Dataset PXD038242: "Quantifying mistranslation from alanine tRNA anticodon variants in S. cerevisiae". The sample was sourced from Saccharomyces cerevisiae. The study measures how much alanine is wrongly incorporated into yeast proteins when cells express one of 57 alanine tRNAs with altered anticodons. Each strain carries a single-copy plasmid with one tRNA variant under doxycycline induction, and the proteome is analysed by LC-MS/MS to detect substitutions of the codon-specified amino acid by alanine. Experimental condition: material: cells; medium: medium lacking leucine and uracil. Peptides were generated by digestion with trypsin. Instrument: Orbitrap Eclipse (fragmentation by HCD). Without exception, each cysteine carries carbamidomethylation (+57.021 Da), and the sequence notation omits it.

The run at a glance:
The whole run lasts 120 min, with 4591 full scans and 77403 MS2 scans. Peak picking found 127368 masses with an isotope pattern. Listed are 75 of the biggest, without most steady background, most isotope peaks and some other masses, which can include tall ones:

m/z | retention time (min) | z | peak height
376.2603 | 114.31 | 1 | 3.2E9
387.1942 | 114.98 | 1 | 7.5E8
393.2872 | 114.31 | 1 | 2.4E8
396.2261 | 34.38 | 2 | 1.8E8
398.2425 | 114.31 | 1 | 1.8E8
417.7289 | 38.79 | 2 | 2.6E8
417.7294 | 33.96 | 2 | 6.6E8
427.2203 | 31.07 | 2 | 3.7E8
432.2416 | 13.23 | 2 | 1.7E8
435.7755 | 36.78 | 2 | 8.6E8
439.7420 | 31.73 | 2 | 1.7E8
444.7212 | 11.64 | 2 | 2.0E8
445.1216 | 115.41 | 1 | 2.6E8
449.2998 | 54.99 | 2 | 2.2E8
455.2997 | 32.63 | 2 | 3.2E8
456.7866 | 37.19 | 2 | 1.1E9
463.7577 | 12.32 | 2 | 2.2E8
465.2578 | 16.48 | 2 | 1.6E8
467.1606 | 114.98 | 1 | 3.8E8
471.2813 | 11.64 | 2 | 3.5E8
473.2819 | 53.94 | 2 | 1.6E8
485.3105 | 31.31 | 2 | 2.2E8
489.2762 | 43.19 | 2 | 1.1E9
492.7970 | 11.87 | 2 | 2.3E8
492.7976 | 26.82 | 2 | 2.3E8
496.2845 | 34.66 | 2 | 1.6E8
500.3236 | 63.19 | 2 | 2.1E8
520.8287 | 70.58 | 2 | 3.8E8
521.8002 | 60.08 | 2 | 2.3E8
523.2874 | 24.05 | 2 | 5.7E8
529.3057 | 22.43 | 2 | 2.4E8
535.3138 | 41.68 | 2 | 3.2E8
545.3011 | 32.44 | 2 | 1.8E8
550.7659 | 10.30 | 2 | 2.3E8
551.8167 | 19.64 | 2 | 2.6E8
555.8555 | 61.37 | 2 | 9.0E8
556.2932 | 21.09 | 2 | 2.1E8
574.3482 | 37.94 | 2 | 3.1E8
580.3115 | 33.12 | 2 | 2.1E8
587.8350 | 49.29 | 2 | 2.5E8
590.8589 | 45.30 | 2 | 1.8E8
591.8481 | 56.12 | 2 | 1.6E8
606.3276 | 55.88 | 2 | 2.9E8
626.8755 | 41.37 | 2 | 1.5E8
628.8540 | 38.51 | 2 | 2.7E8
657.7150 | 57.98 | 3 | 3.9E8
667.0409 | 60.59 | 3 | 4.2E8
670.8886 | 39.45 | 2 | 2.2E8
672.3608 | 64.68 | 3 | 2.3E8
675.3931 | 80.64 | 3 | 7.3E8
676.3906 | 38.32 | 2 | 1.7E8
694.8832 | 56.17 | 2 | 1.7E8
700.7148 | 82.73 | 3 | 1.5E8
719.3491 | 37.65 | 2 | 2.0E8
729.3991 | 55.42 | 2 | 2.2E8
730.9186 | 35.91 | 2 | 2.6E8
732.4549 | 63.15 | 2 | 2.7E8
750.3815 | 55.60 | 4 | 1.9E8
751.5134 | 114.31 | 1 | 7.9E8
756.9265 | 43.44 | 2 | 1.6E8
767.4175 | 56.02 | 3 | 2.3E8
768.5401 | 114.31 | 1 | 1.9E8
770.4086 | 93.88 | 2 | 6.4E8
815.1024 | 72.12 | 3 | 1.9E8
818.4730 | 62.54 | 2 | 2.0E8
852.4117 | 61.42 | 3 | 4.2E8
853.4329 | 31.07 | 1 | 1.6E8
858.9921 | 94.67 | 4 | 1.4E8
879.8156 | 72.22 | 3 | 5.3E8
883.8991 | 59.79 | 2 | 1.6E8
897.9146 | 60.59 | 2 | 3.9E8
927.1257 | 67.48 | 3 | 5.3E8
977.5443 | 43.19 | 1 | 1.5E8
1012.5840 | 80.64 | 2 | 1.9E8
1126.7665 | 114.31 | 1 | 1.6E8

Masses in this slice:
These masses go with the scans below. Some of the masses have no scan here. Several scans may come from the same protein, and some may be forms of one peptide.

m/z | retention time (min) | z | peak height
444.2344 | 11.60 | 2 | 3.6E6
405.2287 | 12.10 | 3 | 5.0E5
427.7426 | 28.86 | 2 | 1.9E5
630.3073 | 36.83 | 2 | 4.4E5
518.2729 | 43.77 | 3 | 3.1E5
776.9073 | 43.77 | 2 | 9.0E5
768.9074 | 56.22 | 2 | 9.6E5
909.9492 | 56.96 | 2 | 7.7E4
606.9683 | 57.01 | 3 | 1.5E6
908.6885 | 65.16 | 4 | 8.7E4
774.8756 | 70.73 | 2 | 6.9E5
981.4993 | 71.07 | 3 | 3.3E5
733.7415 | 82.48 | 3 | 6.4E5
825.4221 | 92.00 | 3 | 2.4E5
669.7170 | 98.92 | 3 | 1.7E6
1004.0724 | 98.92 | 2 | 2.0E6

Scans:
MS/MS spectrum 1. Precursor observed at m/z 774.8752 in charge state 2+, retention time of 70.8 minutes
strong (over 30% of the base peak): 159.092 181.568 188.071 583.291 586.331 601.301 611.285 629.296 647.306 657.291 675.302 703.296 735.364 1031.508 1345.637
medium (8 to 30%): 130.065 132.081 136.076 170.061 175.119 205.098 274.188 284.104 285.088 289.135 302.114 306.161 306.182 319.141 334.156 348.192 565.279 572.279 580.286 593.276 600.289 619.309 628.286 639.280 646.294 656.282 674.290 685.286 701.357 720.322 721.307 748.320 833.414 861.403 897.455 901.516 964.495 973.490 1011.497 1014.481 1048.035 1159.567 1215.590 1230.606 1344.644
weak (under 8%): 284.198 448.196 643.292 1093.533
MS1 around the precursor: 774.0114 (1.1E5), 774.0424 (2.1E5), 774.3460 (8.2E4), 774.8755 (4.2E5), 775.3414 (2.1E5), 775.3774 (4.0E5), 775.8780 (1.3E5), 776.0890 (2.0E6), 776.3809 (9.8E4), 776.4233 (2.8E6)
Assignment: WFNYHLK(+42.01)QANW (0.99)
Matched peaks:
  205.098 y1
  319.141 y2
  1215.590 y9
  334.156 b2
  448.196 b3
  748.320 b5
  861.403 b6
  1031.508 b7
  1159.567 b8
  580.286 b8 2+
  1230.606 b9
  1344.644 b10
  302.114 y2-NH3
  1345.637 y10-NH3
  1014.481 b7-NH3
  306.161 a2
  720.322 a5
  833.414 a6
  136.076 immonium Y
  159.092 immonium W

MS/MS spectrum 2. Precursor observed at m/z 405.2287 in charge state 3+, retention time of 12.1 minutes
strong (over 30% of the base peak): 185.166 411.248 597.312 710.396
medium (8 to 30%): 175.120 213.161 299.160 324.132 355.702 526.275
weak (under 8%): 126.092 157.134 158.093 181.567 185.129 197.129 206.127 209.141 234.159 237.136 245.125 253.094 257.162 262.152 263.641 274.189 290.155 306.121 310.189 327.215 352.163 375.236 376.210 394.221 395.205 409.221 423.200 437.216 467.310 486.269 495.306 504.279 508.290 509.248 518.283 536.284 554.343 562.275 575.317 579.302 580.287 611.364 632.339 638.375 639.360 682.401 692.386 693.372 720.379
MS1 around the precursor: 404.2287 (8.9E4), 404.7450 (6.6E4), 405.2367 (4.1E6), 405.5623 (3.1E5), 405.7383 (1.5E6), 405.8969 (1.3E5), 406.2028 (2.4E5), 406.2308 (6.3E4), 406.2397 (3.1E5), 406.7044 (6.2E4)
Assignment: K(+42.01)RPASGAEISR (0.99)
Matched peaks:
  175.120 y1
  262.152 y2
  375.236 y3
  504.279 y4
  575.317 y5
  632.339 y6
  327.215 b2
  495.306 b4
  639.360 b6
  710.396 b7
  355.702 b7 2+
  158.093 y1-NH3
  245.125 y2-NH3
  486.269 y4-H2O
  310.189 b2-NH3
  692.386 b7-H2O
  693.372 b7-NH3
  467.310 a4
  611.364 a6
  682.401 a7
  126.092 immonium K(ac)-NH3

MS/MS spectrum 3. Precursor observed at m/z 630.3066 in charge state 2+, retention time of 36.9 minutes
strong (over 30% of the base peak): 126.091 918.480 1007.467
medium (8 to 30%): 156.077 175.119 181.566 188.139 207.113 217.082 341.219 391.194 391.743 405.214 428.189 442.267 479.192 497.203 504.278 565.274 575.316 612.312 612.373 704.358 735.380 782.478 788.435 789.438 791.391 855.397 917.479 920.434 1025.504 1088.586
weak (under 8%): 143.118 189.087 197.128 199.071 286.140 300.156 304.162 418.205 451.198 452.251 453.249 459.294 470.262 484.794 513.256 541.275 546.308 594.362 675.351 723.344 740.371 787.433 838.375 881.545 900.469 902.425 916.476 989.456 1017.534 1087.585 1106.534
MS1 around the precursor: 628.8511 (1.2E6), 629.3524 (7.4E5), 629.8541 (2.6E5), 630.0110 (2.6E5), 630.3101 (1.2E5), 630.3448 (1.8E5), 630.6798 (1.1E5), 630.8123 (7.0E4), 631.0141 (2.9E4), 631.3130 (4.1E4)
Assignment: SFK(+42.01)DQALSNAH (0.99)
Matched peaks:
  156.077 y1
  428.189 y4
  541.275 y5
  612.312 y6
  740.371 y7
  855.397 y8
  1025.504 y9
  513.256 y9 2+
  405.214 b3
  723.344 y7-NH3
  838.375 y8-NH3
  902.425 b8-NH3
  207.113 a2
  126.091 immonium K(ac)-NH3
  143.118 immonium K(ac)

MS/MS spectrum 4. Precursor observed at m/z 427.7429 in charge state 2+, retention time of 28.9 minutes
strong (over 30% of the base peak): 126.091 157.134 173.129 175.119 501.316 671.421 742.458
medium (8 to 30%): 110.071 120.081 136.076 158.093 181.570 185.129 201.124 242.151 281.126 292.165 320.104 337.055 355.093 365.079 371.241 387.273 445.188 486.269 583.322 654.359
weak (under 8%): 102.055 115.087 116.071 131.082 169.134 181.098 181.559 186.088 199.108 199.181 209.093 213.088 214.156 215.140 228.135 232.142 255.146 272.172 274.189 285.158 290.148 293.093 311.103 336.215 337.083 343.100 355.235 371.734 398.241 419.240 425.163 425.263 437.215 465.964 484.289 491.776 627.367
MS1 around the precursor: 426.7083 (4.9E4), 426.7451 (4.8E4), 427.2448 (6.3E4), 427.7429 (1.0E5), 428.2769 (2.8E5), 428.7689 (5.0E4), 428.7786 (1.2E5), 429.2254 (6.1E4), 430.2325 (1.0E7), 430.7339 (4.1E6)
Assignment: SIAPDVPR (0.99)
Matched peaks:
  175.119 y1
  272.172 y2
  371.241 y3
  486.269 y4
  583.322 y5
  292.165 y5 2+
  654.359 y6
  201.124 b2
  158.093 y1-NH3
  255.146 y2-NH3
  173.129 a2

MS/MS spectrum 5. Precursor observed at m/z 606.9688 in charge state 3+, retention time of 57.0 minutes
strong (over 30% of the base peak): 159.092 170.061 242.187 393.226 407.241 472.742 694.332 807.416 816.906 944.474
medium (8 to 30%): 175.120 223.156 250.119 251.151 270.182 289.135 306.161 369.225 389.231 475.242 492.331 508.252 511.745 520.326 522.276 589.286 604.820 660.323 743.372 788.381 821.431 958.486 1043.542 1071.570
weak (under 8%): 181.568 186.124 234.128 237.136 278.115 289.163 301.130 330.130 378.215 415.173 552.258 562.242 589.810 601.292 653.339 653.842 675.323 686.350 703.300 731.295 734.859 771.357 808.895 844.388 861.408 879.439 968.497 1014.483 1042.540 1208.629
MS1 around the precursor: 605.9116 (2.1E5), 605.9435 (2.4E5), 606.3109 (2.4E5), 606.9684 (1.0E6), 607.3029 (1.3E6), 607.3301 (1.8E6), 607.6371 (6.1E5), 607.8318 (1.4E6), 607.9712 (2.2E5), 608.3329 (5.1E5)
Against scan 1, this peptide measures about 270.15 Da heavier. Recurring here: that scan's b6. Moved by the same mass: that scan's y1 to 475.242 (y3 here), y2 to 589.286 (y4 here).
Assignment: WFNYHLK(+42.01)QANWNR (0.99)
Matched peaks:
  175.120 y1
  289.163 y2
  475.242 y3
  589.286 y4
  660.323 y5
  788.381 y6
  958.486 y7
  1071.570 y8
  1208.629 y9
  604.820 y9 2+
  686.350 y10 2+
  743.372 y11 2+
  816.906 y12 2+
  861.408 b6
  771.357 y6-NH3
  734.859 y11-NH3 2+
  731.295 b5-NH3
  1014.483 b7-NH3
  306.161 a2
  601.292 precursor-NH3 3+
  415.173 int NYH
  562.242 int FNYH
  159.092 immonium W

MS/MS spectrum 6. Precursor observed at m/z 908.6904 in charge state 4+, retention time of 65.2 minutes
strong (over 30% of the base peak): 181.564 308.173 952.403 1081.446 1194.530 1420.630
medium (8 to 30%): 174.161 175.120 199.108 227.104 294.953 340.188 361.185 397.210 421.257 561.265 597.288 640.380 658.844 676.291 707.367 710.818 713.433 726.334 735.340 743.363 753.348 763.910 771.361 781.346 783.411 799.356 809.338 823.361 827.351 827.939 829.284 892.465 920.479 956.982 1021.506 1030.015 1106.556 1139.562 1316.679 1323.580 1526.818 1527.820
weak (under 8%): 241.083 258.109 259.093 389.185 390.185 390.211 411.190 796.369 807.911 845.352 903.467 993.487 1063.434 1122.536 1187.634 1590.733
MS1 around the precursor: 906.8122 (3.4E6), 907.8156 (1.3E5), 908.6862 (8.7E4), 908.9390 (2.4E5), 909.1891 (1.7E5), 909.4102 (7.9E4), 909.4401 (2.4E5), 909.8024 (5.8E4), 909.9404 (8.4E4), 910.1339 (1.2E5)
Assignment: VAHLFNTHPGLEPIQEEEK(+42.01)PEIEEFDAEGER (0.99)
Matched peaks:
  175.120 y1
  361.185 y3
  561.265 y5
  676.291 y6
  823.361 y7
  952.403 y8
  1081.446 y9
  1194.530 y10
  1323.580 y11
  1420.630 y12
  710.818 y12 2+
  1590.733 y13
  308.173 b3
  421.257 b4
  783.411 b7
  920.479 b8
  1187.634 b11
  1316.679 b12
  658.844 b12 2+
  707.367 b13 2+
  1526.818 b14
  763.910 b14 2+
  827.939 b15 2+
  892.465 b16 2+
  956.982 b17 2+
  1021.506 b18 2+
  1106.556 b19 2+
  1063.434 y9-H2O
  199.108 int EP-CO
  227.104 int EP
  241.083 int EE-H2O
  258.109 int QE
  259.093 int EE
  340.188 int LEP
  397.210 int EK(+42.01)P
  597.288 int PIQEE
  726.334 int PIQEEE
  1527.820 b14 M+1

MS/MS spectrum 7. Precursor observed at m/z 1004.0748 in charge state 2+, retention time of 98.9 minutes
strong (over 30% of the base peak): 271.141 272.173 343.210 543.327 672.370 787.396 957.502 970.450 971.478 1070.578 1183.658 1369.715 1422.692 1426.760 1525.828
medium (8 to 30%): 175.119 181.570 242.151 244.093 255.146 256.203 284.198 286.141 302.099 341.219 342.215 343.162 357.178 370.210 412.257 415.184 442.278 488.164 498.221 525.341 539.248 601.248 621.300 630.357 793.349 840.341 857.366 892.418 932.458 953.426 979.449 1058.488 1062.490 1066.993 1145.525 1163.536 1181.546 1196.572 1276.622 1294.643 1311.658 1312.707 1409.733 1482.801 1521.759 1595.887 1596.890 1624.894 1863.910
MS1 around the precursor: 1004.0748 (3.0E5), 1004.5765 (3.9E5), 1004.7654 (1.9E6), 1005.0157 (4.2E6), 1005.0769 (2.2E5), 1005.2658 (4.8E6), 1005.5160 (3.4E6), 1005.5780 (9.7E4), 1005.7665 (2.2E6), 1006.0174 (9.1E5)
Assignment: K(+42.01)LGALIWLVPEDINEVR (0.99)
Matched peaks:
  175.119 y1
  630.357 y5
  971.478 y8
  1369.715 y11
  1482.801 y12
  1595.887 y13
  284.198 b2
  341.219 b3
  412.257 b4
  525.341 b5
  256.203 a2
  1596.890 y13 M+1

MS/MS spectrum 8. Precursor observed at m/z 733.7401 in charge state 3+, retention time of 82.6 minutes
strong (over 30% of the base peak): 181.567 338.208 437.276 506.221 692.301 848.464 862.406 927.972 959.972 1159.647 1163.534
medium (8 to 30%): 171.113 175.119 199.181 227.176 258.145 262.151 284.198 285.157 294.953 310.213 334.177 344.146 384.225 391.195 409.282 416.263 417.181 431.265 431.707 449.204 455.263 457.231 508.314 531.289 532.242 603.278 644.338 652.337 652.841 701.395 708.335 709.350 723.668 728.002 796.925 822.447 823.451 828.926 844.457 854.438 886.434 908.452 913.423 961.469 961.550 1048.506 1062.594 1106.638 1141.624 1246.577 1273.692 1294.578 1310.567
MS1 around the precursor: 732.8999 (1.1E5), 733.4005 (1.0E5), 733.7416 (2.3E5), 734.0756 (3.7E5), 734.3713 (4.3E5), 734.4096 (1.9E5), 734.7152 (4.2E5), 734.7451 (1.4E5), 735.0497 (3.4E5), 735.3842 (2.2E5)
Assignment: ILDDISK(+42.01)VNPTLFK(+42.01)DQIR (0.90)
Matched peaks:
  175.119 y1
  416.263 y3
  531.289 y4
  701.395 y5
  848.464 y6
  961.550 y7
  1062.594 y8
  1159.647 y9
  1273.692 y10
  227.176 b2
  457.231 b4
  199.181 a2
  344.146 int LDD
  384.225 int K(+42.01)VN
  431.265 int LFK(+42.01)

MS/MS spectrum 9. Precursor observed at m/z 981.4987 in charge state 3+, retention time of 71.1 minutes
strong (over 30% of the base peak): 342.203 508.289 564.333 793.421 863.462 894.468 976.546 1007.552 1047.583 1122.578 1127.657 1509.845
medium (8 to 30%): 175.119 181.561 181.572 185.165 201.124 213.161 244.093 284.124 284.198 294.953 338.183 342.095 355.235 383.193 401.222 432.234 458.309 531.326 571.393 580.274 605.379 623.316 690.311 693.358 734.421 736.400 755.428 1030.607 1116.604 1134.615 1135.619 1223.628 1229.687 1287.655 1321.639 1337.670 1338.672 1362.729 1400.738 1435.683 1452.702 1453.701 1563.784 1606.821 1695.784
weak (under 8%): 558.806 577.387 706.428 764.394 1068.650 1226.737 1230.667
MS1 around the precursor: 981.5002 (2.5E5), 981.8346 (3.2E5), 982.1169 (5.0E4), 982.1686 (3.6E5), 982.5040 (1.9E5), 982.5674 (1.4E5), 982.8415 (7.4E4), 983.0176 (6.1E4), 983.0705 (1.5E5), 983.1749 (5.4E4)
Assignment: LK(+42.01)ALHEELASLDQDNTDLTGLDK(+42.01)YR (0.90)
Matched peaks:
  175.119 y1
  338.183 y2
  508.289 y3
  623.316 y4
  736.400 y5
  793.421 y6
  894.468 y7
  1007.552 y8
  1122.578 y9
  1223.628 y10
  1337.670 y11
  1452.702 y12
  1695.784 y14
  284.198 b2
  355.235 b3
  605.379 b5
  734.421 b6
  863.462 b7
  432.234 b7 2+
  976.546 b8
  1047.583 b9
  1134.615 b10
  1362.729 b12
  1435.683 y12-NH3
  1321.639 y23-NH3 2+
  1116.604 b10-H2O
  558.806 b10-H2O 2+
  1229.687 b11-H2O
  1230.667 b11-NH3
  577.387 a5
  706.428 a6
  201.124 int SL
  244.093 int DQ
  1135.619 b10 M+1
  1338.672 y11 M+1
  1453.701 y12 M+1

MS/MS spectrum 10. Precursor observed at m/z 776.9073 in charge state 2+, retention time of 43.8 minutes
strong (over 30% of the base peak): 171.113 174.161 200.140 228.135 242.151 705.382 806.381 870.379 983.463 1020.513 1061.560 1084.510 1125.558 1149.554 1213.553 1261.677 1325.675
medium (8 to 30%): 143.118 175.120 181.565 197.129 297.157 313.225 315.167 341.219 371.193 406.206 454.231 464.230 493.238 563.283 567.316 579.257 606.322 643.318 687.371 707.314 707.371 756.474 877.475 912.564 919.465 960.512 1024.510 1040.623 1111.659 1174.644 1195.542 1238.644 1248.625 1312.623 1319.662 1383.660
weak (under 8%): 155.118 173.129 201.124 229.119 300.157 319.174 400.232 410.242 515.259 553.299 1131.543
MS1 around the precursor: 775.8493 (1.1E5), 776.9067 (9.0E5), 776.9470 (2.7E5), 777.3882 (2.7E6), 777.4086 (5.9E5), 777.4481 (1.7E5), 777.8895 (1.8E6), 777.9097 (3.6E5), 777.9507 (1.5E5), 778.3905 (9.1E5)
Assignment: NISITM(+15.99)K(+42.01)TLSSSGR (0.99)
Matched peaks:
  175.120 y1
  319.174 y3
  406.206 y4
  493.238 y5
  606.322 y6
  707.371 y7
  877.475 y8
  1024.510 y9
  1125.558 y10
  563.283 y10 2+
  1238.644 y11
  1325.675 y12
  228.135 b2
  315.167 b3
  960.512 y9-CH4SO
  1061.560 y10-CH4SO
  1174.644 y11-CH4SO
  1261.677 y12-CH4SO
  297.157 b3-H2O
  410.242 b4-H2O
  200.140 a2
  143.118 immonium K(ac)

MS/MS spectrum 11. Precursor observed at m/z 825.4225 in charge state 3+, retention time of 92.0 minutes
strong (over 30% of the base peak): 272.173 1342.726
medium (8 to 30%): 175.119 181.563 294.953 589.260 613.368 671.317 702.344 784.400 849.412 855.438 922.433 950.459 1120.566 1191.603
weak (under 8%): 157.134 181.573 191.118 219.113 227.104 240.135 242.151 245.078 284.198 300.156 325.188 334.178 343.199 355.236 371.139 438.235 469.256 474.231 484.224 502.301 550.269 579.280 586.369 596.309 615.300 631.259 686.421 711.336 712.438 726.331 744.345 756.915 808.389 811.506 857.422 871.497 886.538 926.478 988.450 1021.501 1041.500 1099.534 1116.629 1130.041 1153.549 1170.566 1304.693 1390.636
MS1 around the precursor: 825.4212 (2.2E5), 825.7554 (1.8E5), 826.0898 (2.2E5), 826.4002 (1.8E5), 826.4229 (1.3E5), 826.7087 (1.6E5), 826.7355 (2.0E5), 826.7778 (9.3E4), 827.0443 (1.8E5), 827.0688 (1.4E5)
Assignment: EDISK(+42.01)ELNQALAK(+42.01)TFIDSDPR (0.85)
Matched peaks:
  175.119 y1
  272.173 y2
  474.231 y4
  589.260 y5
  702.344 y6
  849.412 y7
  950.459 y8
  1120.566 y9
  1191.603 y10
  596.309 y10 2+
  1304.693 y11
  245.078 b2
  615.300 b5
  744.345 b6
  857.422 b7
  1099.534 b9
  550.269 b9 2+
  1170.566 b10
  726.331 b6-H2O
  1153.549 b10-NH3
  242.151 int AK(+42.01)
  300.156 int K(+42.01)E
  325.188 int AK(+42.01)T-H2O
  343.199 int AK(+42.01)T
  355.236 int LAK(+42.01)

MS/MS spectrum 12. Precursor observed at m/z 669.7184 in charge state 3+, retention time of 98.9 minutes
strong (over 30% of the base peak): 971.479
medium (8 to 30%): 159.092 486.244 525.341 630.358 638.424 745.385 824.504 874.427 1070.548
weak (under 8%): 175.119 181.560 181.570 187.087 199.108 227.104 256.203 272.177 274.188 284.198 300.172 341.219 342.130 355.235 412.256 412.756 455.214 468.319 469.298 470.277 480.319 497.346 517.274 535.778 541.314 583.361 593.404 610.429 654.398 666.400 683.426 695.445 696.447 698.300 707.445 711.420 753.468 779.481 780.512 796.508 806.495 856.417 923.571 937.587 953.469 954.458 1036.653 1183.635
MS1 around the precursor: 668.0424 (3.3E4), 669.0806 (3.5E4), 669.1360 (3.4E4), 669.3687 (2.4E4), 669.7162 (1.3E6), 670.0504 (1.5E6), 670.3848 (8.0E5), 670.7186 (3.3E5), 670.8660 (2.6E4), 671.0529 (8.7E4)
Same neutral mass as scan 7, at another charge and at about the same time. Recurring here: scan 7's b2, b3, b4, b5, y1, y5 and y8.
Assignment: K(+42.01)LGALIWLVPEDINEVR (0.95)
Matched peaks:
  175.119 y1
  274.188 y2
  517.274 y4
  630.358 y5
  745.385 y6
  874.427 y7
  971.479 y8
  486.244 y8 2+
  1070.548 y9
  535.778 y9 2+
  1183.635 y10
  284.198 b2
  341.219 b3
  412.256 b4
  525.341 b5
  638.424 b6
  824.504 b7
  412.756 b7 2+
  937.587 b8
  469.298 b8 2+
  1036.653 b9
  856.417 y7-H2O
  953.469 y8-H2O
  954.458 y8-NH3
  806.495 b7-H2O
  256.203 a2
  497.346 a5
  610.429 a6
  796.508 a7
  199.108 int PE-CO
  227.104 int PE
  272.177 int IW-CO
  300.172 int IW
  342.130 int PED
  355.235 int LGAL
  455.214 int PEDI
  698.300 int PEDINE
  159.092 immonium W

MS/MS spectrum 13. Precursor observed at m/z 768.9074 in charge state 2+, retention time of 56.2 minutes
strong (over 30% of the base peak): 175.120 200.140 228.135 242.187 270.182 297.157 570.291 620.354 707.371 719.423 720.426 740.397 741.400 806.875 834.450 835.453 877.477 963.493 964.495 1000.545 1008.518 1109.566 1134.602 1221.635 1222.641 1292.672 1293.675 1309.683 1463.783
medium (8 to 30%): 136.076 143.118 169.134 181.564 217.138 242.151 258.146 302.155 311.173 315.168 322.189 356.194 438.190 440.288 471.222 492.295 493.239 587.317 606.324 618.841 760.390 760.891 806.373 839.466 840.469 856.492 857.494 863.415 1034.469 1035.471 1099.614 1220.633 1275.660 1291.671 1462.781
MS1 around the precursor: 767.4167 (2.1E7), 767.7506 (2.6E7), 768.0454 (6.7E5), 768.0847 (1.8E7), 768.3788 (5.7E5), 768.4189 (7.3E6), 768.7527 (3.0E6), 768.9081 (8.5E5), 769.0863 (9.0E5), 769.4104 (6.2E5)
Relative to scan 10, the neutral mass is about 16.00 Da lighter. The peaks in common include that scan's b2, b3, y1, y5, y6, y7 and y8. Moved by the same mass: scan 10's y9 to 1008.518, y10 to 1109.566, y11 to 1222.641, y12 to 1309.683.
Assignment: NISITMK(+42.01)TLSSSGR (0.99)
Matched peaks:
  175.120 y1
  493.239 y5
  606.324 y6
  707.371 y7
  877.477 y8
  1008.518 y9
  1109.566 y10
  1222.641 y11
  1309.683 y12
  228.135 b2
  315.168 b3
  1291.671 y12-H2O
  297.157 b3-H2O
  200.140 a2
  760.390 precursor-NH3 2+
  143.118 immonium K(ac)
  760.891 precursor-NH3 2+ M+1

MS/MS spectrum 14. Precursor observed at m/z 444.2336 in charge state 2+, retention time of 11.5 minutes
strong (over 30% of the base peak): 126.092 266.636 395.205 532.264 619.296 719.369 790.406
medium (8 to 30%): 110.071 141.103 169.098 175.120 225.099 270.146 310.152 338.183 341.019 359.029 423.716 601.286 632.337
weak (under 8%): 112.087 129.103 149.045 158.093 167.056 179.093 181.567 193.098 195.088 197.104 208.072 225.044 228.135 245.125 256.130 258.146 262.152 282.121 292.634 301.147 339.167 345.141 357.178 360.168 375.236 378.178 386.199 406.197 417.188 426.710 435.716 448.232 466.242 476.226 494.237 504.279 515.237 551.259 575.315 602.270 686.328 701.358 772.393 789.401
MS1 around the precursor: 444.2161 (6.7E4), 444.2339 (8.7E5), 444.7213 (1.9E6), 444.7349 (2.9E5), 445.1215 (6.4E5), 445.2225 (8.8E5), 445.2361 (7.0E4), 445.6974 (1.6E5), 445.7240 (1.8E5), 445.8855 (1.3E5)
Relative to scan 2, this peptide measures about 326.21 Da lighter. Shared peaks include scan 2's y1, y2, y3, y4, y5 and y6. Moved by the same mass: that scan's b4 to 169.098 (b2 here).
Assignment: PASGAEISR (0.99)
Matched peaks:
  175.120 y1
  262.152 y2
  375.236 y3
  504.279 y4
  575.315 y5
  632.337 y6
  719.369 y7
  790.406 y8
  169.098 b2
  256.130 b3
  158.093 y1-NH3
  245.125 y2-NH3
  701.358 y7-H2O
  772.393 y8-H2O
  141.103 a2
  228.135 a3
  435.716 precursor-NH3 2+
  345.141 int SGAE
  112.087 immonium R-NH3

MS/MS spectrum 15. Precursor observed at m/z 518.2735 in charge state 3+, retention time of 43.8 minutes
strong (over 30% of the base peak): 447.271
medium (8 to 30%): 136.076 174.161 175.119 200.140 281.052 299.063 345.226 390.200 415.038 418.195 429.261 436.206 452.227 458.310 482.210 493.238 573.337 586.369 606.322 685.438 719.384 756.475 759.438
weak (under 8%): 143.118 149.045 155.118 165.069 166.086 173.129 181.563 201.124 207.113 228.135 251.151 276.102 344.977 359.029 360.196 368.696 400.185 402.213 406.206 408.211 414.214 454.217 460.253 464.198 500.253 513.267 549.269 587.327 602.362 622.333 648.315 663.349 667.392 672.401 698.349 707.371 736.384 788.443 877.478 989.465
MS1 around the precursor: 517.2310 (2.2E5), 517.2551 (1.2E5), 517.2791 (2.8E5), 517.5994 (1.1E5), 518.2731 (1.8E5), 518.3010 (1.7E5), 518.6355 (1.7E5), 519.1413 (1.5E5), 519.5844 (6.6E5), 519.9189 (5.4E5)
The same neutral mass as scan 10, in a different charge state and at about the same time. Recurring here: that scan's b2, y1, y4, y5, y6, y7 and y8.
Assignment: NISITM(+15.99)K(+42.01)TLSSSGR (0.90)
Matched peaks:
  175.119 y1
  406.206 y4
  493.238 y5
  606.322 y6
  707.371 y7
  877.478 y8
  663.349 y12 2+
  228.135 b2
  200.140 a2
  143.118 immonium K(ac)

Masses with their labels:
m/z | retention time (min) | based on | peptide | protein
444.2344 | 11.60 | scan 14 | PASGAEISR | SAC6
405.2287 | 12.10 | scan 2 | K(+42.01)RPASGAEISR | SAC6
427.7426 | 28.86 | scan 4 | SIAPDVPR | PDS5
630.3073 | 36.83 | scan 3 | SFK(+42.01)DQALSNAH | SAC6
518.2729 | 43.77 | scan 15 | NISITM(+15.99)K(+42.01)TLSSSGR | SAC6
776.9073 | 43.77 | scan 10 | NISITM(+15.99)K(+42.01)TLSSSGR | SAC6
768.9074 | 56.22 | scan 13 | NISITMK(+42.01)TLSSSGR | SAC6
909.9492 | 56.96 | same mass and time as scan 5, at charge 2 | WFNYHLK(+42.01)QANWNR | SAC6
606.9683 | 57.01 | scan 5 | WFNYHLK(+42.01)QANWNR | SAC6
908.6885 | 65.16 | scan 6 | VAHLFNTHPGLEPIQEEEK(+42.01)PEIEEFDAEGER | SAC6
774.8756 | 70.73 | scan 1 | WFNYHLK(+42.01)QANW | SAC6
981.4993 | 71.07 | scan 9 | LK(+42.01)ALHEELASLDQDNTDLTGLDK(+42.01)YR | PDS5
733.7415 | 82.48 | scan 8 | ILDDISK(+42.01)VNPTLFK(+42.01)DQIR | PDS5
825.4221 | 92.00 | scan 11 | EDISK(+42.01)ELNQALAK(+42.01)TFIDSDPR | PDS5
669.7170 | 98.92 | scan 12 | K(+42.01)LGALIWLVPEDINEVR | SAC6
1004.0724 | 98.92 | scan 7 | K(+42.01)LGALIWLVPEDINEVR | SAC6

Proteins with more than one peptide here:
- Scans 1, 2, 3, 5, 6, 7, 10, 12, 13, 14 and 15: 8 peptides of Fimbrin (SAC6, P32599). These scans cover residues 296-308, 382-412, 462-472, 520-533, 559-569 and 610-626 of its 642 residues.
- Scans 4, 8, 9 and 11: 4 peptides of Sister chromatid cohesion protein PDS5 (PDS5, Q04264). These scans cover residues 32-56, 353-373, 671-688 and 865-872 of its 1277 residues.